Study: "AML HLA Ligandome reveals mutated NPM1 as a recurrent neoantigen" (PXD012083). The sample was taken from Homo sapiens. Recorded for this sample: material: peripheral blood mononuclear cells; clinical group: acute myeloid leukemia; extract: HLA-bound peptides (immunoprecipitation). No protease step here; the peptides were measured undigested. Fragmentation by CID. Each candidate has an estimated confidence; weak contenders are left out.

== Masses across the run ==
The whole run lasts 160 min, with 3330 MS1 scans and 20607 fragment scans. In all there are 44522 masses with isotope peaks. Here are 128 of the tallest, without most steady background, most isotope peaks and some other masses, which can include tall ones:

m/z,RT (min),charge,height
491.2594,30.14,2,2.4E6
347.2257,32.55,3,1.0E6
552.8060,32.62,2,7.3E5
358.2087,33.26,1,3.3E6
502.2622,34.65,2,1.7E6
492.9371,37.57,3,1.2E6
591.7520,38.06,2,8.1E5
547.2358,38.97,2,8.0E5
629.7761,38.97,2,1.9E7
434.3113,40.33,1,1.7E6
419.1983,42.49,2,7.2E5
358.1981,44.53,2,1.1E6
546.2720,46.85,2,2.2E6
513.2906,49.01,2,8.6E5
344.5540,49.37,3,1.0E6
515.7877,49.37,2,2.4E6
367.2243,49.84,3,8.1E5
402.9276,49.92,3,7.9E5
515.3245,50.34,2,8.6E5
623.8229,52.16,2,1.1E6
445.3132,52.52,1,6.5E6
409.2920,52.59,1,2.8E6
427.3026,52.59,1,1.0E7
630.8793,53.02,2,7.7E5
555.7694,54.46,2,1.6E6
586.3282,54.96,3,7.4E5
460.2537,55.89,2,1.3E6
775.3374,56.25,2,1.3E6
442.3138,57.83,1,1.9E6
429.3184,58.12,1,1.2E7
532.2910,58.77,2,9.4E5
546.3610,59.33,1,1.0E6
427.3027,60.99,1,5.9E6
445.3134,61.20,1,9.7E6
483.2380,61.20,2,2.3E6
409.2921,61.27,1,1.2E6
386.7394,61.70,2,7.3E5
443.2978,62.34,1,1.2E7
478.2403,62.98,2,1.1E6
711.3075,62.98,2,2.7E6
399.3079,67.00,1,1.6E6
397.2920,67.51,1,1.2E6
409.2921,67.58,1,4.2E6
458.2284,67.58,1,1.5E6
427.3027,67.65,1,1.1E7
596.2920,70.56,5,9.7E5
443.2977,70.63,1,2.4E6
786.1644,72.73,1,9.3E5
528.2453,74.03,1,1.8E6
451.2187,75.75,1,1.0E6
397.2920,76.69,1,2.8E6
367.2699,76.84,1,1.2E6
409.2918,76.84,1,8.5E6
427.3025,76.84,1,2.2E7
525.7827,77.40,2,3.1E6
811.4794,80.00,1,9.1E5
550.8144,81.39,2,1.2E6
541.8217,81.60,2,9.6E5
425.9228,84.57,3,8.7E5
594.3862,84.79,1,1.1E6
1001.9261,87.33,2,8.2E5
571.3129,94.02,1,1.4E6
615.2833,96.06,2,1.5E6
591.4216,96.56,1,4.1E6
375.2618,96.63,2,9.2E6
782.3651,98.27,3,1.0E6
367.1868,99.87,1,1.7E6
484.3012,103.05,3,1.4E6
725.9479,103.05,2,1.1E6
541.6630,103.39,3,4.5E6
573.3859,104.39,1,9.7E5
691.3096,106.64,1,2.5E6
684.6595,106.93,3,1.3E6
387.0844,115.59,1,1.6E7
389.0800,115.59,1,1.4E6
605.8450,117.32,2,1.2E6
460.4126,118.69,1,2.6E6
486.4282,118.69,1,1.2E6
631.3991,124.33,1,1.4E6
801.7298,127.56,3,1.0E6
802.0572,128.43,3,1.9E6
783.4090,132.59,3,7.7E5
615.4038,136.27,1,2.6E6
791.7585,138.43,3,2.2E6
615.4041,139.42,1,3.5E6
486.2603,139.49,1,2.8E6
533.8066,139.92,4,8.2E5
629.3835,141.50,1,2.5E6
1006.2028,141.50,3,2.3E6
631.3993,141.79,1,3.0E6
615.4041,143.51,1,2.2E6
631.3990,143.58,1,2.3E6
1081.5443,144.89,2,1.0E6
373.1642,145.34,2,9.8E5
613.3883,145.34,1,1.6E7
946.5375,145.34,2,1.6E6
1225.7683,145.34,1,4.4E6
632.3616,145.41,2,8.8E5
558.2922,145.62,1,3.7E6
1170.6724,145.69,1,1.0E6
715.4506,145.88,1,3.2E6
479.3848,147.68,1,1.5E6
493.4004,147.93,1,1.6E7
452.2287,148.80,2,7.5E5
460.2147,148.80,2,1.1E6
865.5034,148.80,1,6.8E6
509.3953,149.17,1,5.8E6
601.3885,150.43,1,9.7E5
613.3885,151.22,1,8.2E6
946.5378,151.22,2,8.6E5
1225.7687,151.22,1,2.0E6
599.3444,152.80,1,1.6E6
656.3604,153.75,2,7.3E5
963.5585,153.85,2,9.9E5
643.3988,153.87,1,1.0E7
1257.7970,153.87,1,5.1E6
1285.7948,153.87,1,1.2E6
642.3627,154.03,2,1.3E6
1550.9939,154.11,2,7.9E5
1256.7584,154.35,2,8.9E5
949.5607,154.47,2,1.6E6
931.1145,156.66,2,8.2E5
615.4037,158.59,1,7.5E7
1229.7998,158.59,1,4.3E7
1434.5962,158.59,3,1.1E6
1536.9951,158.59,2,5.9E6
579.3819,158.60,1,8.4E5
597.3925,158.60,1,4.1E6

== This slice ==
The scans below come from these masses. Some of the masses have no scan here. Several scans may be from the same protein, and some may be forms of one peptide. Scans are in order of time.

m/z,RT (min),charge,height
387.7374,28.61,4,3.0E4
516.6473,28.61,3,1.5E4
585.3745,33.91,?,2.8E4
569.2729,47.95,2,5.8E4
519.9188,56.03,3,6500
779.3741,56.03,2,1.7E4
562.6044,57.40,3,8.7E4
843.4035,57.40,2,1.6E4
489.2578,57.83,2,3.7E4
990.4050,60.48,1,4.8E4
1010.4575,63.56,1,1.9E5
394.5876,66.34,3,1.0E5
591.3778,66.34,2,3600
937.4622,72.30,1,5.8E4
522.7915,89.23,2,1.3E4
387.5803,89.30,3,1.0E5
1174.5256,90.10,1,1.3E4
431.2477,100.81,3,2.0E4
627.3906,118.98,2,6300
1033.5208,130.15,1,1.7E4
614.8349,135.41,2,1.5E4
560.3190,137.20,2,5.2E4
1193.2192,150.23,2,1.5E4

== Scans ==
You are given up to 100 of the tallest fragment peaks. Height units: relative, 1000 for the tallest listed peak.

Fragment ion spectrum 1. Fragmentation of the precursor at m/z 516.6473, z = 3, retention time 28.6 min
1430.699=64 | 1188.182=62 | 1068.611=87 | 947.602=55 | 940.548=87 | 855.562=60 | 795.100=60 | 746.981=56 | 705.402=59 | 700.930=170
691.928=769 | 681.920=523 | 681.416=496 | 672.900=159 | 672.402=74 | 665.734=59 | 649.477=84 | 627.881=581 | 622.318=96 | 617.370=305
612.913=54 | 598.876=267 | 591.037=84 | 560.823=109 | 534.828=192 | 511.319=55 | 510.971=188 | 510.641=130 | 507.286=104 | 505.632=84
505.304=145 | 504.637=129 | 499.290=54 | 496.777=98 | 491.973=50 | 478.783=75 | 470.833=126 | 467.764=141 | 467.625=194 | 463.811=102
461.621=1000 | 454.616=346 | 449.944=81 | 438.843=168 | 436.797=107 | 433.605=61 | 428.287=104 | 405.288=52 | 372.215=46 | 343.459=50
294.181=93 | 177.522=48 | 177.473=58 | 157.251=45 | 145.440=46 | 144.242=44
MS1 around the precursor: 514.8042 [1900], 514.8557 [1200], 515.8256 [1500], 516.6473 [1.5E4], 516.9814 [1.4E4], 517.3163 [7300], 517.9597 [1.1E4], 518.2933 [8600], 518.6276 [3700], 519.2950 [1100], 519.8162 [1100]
Sequence: SVKIKKNKDNVKF (prob. 0.99)
Ions assigned: 294.181 y2; 507.286 y4; 622.318 y5; 496.777 y8²⁺; 560.823 y9²⁺; 617.370 y10²⁺; 681.416 y11²⁺; 454.616 y11³⁺; 428.287 b4; 463.811 b8²⁺; 627.881 b11²⁺; 691.928 b12²⁺; 672.900 y11-NH3²⁺; 510.641 precursor-H2O³⁺; 510.971 precursor-NH3³⁺; 681.920 y11²⁺ isotope

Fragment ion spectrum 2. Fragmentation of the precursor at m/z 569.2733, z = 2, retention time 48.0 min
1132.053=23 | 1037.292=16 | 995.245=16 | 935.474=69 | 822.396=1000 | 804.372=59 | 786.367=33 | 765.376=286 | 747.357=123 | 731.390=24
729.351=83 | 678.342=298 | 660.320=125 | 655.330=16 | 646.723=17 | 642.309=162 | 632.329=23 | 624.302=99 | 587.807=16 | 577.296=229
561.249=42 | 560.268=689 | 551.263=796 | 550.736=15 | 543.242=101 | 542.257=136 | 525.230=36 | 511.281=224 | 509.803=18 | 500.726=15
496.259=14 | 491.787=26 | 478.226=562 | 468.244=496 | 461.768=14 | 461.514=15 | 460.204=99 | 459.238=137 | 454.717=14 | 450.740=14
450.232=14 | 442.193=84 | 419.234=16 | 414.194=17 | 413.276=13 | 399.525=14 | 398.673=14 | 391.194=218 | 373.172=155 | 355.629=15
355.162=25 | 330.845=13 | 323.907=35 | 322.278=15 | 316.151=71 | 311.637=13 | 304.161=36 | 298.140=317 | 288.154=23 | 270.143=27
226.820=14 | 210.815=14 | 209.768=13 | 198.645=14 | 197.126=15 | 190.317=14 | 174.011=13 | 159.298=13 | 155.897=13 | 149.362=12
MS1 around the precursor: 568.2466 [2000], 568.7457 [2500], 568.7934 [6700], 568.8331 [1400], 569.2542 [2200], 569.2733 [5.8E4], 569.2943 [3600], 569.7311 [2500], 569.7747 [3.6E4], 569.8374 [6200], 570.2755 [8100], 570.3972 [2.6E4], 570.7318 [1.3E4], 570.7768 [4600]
Sequence: DSIGSTVSSER (prob. 0.99)
Ions assigned: 304.161 y2; 391.194 y3; 478.226 y4; 577.296 y5; 678.342 y6; 765.376 y7; 822.396 y8; 935.474 y9; 468.244 y9²⁺; 316.151 b3; 373.172 b4; 460.204 b5; 561.249 b6; 660.320 b7; 747.357 b8; 459.238 y9-H2O²⁺; 298.140 b3-H2O; 355.162 b4-H2O; 442.193 b5-H2O; 543.242 b6-H2O; 642.309 b7-H2O; 288.154 a3; 632.329 a7; 560.268 precursor-H2O²⁺

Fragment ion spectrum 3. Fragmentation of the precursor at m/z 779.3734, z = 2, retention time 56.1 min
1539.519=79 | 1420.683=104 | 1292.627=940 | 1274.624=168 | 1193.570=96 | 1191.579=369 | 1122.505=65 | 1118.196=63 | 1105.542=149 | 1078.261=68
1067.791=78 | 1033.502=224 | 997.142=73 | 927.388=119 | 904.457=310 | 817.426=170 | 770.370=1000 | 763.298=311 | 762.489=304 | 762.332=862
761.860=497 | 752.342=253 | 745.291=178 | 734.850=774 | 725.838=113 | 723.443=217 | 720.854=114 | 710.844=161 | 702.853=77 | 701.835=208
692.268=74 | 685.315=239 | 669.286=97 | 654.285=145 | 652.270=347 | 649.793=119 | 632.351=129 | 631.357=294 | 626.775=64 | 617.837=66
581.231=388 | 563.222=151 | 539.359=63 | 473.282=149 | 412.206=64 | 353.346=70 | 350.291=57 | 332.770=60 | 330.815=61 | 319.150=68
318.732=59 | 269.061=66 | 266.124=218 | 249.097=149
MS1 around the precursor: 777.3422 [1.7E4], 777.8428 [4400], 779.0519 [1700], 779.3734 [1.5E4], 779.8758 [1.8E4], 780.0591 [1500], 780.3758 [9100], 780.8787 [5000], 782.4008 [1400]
Sequence: HQTSAESWGTGRAVA (prob. 0.99)
Ions assigned: 473.282 y5; 631.357 y7; 817.426 y8; 904.457 y9; 1033.502 y10; 1191.579 y12; 1292.627 y13; 1420.683 y14; 710.844 y14²⁺; 266.124 b2; 654.285 b6; 927.388 b8; 649.793 b12²⁺; 685.315 b13²⁺; 734.850 b14²⁺; 1274.624 y13-H2O; 701.835 y14-H2O²⁺; 249.097 b2-NH3; 563.222 b11-NH3²⁺; 725.838 b14-H2O²⁺; 770.370 precursor-H2O²⁺

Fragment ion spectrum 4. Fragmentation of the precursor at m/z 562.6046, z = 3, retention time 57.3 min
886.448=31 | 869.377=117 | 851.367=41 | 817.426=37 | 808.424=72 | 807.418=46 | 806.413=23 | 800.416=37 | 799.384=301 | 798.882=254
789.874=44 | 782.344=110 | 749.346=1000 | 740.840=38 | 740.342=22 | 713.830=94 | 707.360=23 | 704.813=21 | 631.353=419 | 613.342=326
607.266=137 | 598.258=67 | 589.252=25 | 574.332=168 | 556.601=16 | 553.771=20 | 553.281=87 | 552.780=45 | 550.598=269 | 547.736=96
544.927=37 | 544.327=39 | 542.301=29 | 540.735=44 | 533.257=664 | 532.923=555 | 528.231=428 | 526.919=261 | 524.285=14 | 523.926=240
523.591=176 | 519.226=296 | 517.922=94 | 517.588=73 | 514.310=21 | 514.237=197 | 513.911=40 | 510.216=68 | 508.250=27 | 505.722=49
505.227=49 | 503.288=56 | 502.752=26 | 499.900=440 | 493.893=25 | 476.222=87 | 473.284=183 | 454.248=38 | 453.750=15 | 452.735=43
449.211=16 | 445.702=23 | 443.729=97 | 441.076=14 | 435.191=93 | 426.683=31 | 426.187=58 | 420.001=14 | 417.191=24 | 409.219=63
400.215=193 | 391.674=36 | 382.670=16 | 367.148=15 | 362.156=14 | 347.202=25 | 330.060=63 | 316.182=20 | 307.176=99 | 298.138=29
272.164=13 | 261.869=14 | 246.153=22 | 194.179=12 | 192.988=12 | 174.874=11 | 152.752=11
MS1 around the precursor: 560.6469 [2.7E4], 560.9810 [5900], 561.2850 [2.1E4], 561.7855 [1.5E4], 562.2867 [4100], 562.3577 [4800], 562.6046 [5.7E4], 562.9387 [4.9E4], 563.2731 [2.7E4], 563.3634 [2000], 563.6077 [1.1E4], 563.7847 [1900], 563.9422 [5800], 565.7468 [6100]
Against scan 3, the neutral mass is about 128.06 Da heavier. Recurring here: that scan's y5, y7 and y8. Shifted by that mass, divided by the ion's charge: scan 3's b6 to 782.344 (b8 here), b12²⁺ to 713.830 (b14²⁺ here), b13²⁺ to 749.346 (b15²⁺ here), b14²⁺ to 798.882 (b16²⁺ here).
Sequence: AGHQTSAESWGTGRAVA (prob. 0.99)
Ions assigned: 473.284 y5; 574.332 y6; 631.353 y7; 316.182 y7²⁺; 817.426 y8; 409.219 y8²⁺; 452.735 y9²⁺; 552.780 y11²⁺; 782.344 b8; 391.674 b8²⁺; 869.377 b9; 435.191 b9²⁺; 528.231 b10²⁺; 607.266 b12²⁺; 713.830 b14²⁺; 749.346 b15²⁺; 798.882 b16²⁺; 613.342 y7-H2O; 307.176 y7-H2O²⁺; 400.215 y8-H2O²⁺; 886.448 y9-H2O; 443.729 y9-H2O²⁺; 508.250 y10-H2O²⁺; 382.670 b8-H2O²⁺; 851.367 b9-H2O; 426.187 b9-H2O²⁺; 426.683 b9-NH3²⁺; 519.226 b10-H2O²⁺; 547.736 b11-H2O²⁺; 598.258 b12-H2O²⁺; 740.342 b15-H2O²⁺; 740.840 b15-NH3²⁺; 789.874 b16-H2O²⁺; 556.601 precursor-H2O³⁺; 799.384 b16²⁺ isotope

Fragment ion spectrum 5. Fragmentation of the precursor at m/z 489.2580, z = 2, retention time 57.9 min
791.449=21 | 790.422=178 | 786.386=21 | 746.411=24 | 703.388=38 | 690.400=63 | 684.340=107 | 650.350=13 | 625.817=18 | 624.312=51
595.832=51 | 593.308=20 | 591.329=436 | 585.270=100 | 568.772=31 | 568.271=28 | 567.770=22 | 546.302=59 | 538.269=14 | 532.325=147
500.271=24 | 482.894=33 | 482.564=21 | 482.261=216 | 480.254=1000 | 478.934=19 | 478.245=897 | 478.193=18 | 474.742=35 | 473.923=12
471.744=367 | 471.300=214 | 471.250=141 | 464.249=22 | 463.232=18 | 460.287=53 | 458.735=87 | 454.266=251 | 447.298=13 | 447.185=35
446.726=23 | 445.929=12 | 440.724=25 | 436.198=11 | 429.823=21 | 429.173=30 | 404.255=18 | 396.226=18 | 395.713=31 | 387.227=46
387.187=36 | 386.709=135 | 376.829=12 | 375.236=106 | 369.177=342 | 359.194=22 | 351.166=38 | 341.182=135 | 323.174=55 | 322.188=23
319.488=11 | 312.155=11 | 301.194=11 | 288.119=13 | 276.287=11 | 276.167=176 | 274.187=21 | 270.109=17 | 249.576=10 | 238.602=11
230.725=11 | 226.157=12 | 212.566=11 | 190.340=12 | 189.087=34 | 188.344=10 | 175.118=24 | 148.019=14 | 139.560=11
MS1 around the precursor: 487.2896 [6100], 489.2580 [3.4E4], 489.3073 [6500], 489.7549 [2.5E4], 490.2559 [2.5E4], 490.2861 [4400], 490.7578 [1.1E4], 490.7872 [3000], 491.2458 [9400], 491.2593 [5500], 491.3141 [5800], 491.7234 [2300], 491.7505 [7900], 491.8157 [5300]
Sequence: EGTVICVTR (prob. 0.99)
Ions assigned: 175.118 y1; 276.167 y2; 375.236 y3; 478.245 y4; 591.329 y5; 690.400 y6; 791.449 y7; 396.226 y7²⁺; 288.119 b3; 387.187 b4; 500.271 b5; 270.109 b3-H2O; 369.177 b4-H2O; 482.261 b5-H2O; 585.270 b6-H2O; 684.340 b7-H2O; 359.194 a4; 480.254 precursor-H2O²⁺

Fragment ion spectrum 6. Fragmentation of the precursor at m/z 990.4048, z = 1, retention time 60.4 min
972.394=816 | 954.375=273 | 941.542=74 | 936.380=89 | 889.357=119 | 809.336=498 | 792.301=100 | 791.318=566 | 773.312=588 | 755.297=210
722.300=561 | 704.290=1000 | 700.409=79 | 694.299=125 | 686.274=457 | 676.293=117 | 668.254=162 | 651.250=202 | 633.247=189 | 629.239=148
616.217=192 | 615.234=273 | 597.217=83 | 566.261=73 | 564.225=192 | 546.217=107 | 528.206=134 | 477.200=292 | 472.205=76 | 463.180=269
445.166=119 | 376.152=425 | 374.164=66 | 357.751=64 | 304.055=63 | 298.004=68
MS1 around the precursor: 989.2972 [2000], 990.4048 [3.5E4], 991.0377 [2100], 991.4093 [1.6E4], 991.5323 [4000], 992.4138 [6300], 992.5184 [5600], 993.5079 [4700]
Sequence: TPYDSSASY (prob. 0.99)
Ions assigned: 629.239 y6; 792.301 y7; 889.357 y8; 477.200 b4; 564.225 b5; 651.250 b6; 722.300 b7; 809.336 b8; 546.217 b5-H2O; 633.247 b6-H2O; 704.290 b7-H2O; 791.318 b8-H2O; 694.299 a7; 972.394 precursor-H2O; 376.152 int PYD; 463.180 int PYDS

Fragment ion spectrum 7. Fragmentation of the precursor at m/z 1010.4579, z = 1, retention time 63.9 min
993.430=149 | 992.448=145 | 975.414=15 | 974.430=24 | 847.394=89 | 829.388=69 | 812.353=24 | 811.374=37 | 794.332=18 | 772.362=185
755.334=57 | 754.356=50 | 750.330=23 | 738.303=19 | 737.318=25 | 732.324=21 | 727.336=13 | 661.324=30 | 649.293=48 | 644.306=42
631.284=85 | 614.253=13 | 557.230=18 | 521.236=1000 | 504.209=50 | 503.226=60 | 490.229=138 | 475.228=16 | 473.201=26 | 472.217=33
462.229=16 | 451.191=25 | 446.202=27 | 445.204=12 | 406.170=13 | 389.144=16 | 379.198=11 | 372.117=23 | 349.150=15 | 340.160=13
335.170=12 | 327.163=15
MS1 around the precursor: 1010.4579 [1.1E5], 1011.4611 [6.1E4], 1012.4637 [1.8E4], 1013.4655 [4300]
Sequence: YPTQPGQGY (prob. 0.99)
Ions assigned: 521.236 y5; 649.293 y6; 847.394 y8; 490.229 b4; 644.306 b6; 772.362 b7; 829.388 b8; 349.150 y3-H2O; 406.170 y4-H2O; 504.209 y5-NH3; 732.324 y7-H2O; 472.217 b4-H2O; 473.201 b4-NH3; 754.356 b7-H2O; 755.334 b7-NH3; 811.374 b8-H2O; 812.353 b8-NH3; 992.448 precursor-H2O; 993.430 precursor-NH3; 327.163 int PTQ; 340.160 int PGQG

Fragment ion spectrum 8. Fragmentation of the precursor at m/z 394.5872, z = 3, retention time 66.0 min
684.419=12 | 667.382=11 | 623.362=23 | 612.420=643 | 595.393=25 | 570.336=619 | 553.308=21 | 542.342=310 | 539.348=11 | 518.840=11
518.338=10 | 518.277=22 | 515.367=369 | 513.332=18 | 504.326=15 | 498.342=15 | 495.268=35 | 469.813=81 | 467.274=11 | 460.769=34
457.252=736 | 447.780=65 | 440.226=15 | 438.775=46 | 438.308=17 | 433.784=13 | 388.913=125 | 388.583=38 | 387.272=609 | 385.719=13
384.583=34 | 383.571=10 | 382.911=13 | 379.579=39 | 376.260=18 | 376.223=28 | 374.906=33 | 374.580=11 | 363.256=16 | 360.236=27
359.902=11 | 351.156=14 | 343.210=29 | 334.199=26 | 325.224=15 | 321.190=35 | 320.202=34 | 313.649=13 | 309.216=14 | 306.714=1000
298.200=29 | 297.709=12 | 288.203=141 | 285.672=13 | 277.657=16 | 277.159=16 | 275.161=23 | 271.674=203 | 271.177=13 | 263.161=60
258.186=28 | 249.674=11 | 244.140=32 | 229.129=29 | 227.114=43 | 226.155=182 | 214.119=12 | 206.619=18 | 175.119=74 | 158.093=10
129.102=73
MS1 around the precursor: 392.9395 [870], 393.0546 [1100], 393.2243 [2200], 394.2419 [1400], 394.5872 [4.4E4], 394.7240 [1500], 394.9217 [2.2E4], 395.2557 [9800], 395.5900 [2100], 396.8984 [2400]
Sequence: SRVNIPKVLR (prob. 0.99)
Ions assigned: 175.119 y1; 288.203 y2; 387.272 y3; 515.367 y4; 258.186 y4²⁺; 612.420 y5; 306.714 y5²⁺; 363.256 y6²⁺; 469.813 y8²⁺; 244.140 b2; 343.210 b3; 457.252 b4; 229.129 b4²⁺; 570.336 b5; 285.672 b5²⁺; 334.199 b6²⁺; 447.780 b8²⁺; 504.326 b9²⁺; 158.093 y1-NH3; 271.177 y2-NH3; 498.342 y4-NH3; 249.674 y4-NH3²⁺; 595.393 y5-NH3; 298.200 y5-NH3²⁺; 539.348 y9-NH3²⁺; 227.114 b2-NH3; 440.226 b4-NH3; 553.308 b5-NH3; 277.159 b5-NH3²⁺; 438.775 b8-H2O²⁺; 542.342 a5; 388.583 precursor-H2O³⁺; 388.913 precursor-NH3³⁺; 214.119 int VN; 226.155 int PK; 325.224 int PKV; 438.308 int IPKV

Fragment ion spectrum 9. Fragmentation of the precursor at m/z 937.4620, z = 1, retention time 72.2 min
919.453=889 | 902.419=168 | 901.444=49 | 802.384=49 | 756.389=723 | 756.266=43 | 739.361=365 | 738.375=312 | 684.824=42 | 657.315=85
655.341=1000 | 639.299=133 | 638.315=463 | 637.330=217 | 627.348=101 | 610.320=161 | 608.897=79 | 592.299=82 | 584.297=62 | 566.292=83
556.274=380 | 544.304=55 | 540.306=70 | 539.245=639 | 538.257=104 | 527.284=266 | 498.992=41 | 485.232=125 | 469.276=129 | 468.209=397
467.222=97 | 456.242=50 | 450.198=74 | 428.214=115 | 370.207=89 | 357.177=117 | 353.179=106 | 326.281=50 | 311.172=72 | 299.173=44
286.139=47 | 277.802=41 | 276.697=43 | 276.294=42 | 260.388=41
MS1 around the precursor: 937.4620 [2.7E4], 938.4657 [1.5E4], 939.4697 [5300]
Sequence: QAVADAVTY (prob. 0.99)
Ions assigned: 639.299 y6; 738.375 y7; 299.173 b3; 370.207 b4; 485.232 b5; 556.274 b6; 655.341 b7; 756.389 b8; 353.179 b4-NH3; 467.222 b5-H2O; 468.209 b5-NH3; 538.257 b6-H2O; 539.245 b6-NH3; 637.330 b7-H2O; 638.315 b7-NH3; 739.361 b8-NH3; 627.348 a7; 919.453 precursor-H2O; 286.139 int VAD; 357.177 int AVAD

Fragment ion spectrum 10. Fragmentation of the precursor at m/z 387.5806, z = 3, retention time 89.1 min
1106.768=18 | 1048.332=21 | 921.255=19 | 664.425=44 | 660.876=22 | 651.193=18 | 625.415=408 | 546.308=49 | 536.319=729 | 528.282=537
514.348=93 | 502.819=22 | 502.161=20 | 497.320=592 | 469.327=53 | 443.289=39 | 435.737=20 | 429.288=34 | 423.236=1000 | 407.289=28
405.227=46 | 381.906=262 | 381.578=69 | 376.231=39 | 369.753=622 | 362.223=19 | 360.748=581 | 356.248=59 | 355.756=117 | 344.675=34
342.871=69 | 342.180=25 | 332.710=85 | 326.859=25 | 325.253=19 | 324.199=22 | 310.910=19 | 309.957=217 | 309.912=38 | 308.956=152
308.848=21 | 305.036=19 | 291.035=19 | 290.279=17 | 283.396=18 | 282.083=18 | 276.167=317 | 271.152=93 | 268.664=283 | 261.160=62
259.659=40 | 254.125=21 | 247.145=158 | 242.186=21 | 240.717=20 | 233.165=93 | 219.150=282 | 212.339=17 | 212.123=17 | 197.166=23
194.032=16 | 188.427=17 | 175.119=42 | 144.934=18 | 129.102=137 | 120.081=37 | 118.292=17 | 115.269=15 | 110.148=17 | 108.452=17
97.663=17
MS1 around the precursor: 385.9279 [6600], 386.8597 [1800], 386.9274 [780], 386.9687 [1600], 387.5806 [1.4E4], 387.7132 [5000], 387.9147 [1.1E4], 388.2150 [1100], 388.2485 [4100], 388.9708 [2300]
Sequence: NRLLKLFTR (prob. 0.99)
Ions assigned: 175.119 y1; 276.167 y2; 423.236 y3; 212.123 y3²⁺; 536.319 y4; 268.664 y4²⁺; 332.710 y5²⁺; 271.152 b2; 497.320 b4; 625.415 b5; 369.753 b6²⁺; 443.289 b7²⁺; 405.227 y3-H2O; 259.659 y4-H2O²⁺; 324.199 y5-NH3²⁺; 254.125 b2-NH3; 360.748 b6-H2O²⁺; 469.327 a4; 381.578 precursor-H2O³⁺; 381.906 precursor-NH3³⁺; 233.165 int LF-CO; 242.186 int LK; 261.160 int LF; 120.081 imm F

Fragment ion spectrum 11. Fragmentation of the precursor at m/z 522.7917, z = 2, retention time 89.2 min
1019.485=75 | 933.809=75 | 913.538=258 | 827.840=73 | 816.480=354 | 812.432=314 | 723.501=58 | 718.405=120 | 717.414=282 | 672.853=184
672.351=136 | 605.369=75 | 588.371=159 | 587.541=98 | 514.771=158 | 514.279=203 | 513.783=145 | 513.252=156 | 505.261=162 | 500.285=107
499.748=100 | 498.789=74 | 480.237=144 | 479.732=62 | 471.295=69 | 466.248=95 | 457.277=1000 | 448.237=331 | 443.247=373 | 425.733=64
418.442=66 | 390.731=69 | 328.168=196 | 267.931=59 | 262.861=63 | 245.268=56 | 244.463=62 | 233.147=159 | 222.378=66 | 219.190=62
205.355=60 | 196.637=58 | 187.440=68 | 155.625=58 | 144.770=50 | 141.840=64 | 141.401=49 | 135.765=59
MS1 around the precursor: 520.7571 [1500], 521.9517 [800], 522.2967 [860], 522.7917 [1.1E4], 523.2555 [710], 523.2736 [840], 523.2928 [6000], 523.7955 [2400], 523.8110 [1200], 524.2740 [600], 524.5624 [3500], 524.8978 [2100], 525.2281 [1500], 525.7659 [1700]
Sequence: MPVEKNITL (prob. 0.99)
Ions assigned: 233.147 y2; 588.371 y5; 717.414 y6; 816.480 y7; 913.538 y8; 328.168 b3; 812.432 b7; 443.247 y4-NH3; 448.237 b8-H2O²⁺; 513.783 precursor-H2O²⁺; 514.279 precursor-NH3²⁺; 457.277 int KNIT

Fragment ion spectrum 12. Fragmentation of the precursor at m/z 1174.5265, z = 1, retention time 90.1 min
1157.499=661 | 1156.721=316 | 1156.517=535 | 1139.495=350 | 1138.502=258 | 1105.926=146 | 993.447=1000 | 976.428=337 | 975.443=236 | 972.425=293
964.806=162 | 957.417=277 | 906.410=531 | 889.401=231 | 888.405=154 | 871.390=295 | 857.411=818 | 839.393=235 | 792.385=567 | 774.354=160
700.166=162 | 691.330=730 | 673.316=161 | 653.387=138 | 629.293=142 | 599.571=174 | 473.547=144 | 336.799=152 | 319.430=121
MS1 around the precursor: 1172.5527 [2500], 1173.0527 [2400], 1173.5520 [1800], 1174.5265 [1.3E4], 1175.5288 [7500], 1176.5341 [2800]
Sequence: TTDPYLTNSY (prob. 0.99)
Ions assigned: 857.411 y7; 972.425 y8; 691.330 b6; 792.385 b7; 906.410 b8; 993.447 b9; 839.393 y7-H2O; 673.316 b6-H2O; 774.354 b7-H2O; 888.405 b8-H2O; 889.401 b8-NH3; 975.443 b9-H2O; 976.428 b9-NH3; 1156.517 precursor-H2O; 1157.499 precursor-NH3

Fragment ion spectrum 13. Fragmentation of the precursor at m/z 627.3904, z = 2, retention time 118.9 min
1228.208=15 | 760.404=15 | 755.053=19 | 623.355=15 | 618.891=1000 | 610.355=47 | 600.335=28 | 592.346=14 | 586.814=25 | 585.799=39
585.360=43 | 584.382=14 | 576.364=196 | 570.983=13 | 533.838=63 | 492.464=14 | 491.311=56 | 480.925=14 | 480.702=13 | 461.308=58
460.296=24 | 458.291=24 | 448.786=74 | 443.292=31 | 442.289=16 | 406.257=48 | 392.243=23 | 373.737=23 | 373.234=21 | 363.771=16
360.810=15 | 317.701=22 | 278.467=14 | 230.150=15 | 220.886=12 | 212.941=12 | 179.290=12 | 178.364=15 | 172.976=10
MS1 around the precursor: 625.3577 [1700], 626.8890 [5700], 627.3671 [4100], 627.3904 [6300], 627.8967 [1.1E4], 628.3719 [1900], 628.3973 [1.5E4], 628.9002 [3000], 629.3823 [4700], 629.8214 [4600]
Sequence: unidentified

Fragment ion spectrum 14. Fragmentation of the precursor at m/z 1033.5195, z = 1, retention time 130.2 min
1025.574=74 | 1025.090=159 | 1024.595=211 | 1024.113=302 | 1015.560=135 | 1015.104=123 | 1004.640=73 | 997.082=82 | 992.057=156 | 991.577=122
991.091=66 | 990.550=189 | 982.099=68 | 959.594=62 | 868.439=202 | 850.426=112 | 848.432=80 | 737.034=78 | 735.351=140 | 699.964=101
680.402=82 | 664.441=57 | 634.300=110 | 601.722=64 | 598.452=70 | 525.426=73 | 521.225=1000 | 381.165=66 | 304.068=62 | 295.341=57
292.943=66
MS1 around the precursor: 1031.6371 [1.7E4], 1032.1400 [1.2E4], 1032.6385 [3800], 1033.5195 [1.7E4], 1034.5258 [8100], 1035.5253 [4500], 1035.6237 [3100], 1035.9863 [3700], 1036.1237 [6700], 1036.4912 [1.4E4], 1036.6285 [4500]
Sequence: NAITLPEEF (prob. 0.95)
Ions assigned: 521.225 y4; 634.300 y5; 735.351 y6; 848.432 y7; 868.439 b8; 850.426 b8-H2O

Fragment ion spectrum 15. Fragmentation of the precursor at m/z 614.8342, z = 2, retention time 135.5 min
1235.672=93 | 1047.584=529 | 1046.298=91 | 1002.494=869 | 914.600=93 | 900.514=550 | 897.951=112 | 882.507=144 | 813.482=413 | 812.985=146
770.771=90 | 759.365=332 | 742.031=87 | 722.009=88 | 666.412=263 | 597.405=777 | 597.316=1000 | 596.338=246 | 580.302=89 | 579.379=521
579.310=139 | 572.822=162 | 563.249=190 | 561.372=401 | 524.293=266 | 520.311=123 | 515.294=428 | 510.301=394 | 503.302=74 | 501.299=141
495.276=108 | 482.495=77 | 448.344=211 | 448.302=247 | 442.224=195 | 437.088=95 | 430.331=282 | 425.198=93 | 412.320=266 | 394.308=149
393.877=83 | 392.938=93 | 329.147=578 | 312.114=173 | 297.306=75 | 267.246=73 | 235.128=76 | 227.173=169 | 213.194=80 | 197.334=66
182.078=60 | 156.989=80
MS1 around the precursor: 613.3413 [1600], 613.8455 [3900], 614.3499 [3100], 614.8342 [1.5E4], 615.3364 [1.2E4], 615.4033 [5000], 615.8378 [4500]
Sequence: LLDKPVFSFY (prob. 0.99)
Ions assigned: 182.078 y1; 329.147 y2; 563.249 y4; 759.365 y6; 1002.494 y8; 227.173 b2; 666.412 b6; 813.482 b7; 900.514 b8; 1047.584 b9; 524.293 b9²⁺; 882.507 b8-H2O; 515.294 b9-H2O²⁺

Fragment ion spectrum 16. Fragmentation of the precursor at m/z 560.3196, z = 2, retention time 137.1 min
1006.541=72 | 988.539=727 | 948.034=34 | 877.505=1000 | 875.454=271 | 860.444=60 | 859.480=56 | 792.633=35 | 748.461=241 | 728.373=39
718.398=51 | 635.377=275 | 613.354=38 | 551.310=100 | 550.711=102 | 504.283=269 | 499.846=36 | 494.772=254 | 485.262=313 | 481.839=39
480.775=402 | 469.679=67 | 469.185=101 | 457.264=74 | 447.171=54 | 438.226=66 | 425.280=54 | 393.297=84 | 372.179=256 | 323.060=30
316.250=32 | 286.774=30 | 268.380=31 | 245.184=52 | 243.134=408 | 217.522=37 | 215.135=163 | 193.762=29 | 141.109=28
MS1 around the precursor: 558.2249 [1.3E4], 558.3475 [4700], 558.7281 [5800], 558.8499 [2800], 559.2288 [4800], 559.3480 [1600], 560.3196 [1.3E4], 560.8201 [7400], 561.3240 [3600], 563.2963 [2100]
Sequence: IEEIKDFLL (prob. 0.99)
Ions assigned: 245.184 y2; 635.377 y5; 748.461 y6; 877.505 y7; 1006.541 y8; 243.134 b2; 372.179 b3; 485.262 b4; 613.354 b5; 728.373 b6; 875.454 b7; 438.226 b7²⁺; 988.539 b8; 494.772 b8²⁺; 859.480 y7-H2O; 215.135 a2; 457.264 a4; 551.310 precursor-H2O²⁺; 504.283 int IKDF

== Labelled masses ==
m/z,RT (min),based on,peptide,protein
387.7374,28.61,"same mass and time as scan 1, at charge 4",SVKIKKNKDNVKF,RPL38
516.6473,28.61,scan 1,SVKIKKNKDNVKF,RPL38
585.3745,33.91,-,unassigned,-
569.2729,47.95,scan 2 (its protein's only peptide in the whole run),DSIGSTVSSER,MXD1 (rests on one peptide)
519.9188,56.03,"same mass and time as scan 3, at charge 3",HQTSAESWGTGRAVA,RPL4
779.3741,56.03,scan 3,HQTSAESWGTGRAVA,RPL4
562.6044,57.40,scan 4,AGHQTSAESWGTGRAVA,RPL4
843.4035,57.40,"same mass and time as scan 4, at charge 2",AGHQTSAESWGTGRAVA,RPL4
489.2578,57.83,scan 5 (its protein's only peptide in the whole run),EGTVICVTR,ABI3 (rests on one peptide)
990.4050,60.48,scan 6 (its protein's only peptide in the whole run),TPYDSSASY,IKZF1 (rests on one peptide)
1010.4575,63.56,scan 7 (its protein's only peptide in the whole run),YPTQPGQGY,FUS (rests on one peptide)
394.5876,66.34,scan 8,SRVNIPKVLR,CLTC (or a close relative)
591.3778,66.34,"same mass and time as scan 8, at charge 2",SRVNIPKVLR,CLTC (or a close relative)
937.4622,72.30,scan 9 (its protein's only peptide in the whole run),QAVADAVTY,PSMB6 (rests on one peptide)
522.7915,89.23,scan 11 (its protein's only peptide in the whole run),MPVEKNITL,EMB (rests on one peptide)
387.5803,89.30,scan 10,NRLLKLFTR,RAD21
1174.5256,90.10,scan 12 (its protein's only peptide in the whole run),TTDPYLTNSY,CHST15 (rests on one peptide)
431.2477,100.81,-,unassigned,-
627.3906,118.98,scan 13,unassigned,-
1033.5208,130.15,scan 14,NAITLPEEF,RAD21 (or a close relative)
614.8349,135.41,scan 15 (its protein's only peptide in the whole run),LLDKPVFSFY,NAPSA (rests on one peptide)
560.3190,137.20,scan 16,IEEIKDFLL,RPL38
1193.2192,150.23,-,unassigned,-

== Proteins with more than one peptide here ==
- Scans 1 and 16: 2 peptides of Large ribosomal subunit protein eL38 (RPL38, P63173). These scans cover residues 5-13 and 22-34 of its 70 residues.
- Scans 3 and 4: 2 peptides of Large ribosomal subunit protein uL4 (RPL4, P36578). These scans cover residues 58-74 of its 427 residues.
- Scans 10 and 14: 2 peptides of Double-strand-break repair protein rad21 homolog (RAD21, O60216). These scans cover residues 106-114 and 383-391 of its 631 residues. 1 of the peptides could also come from a close relative.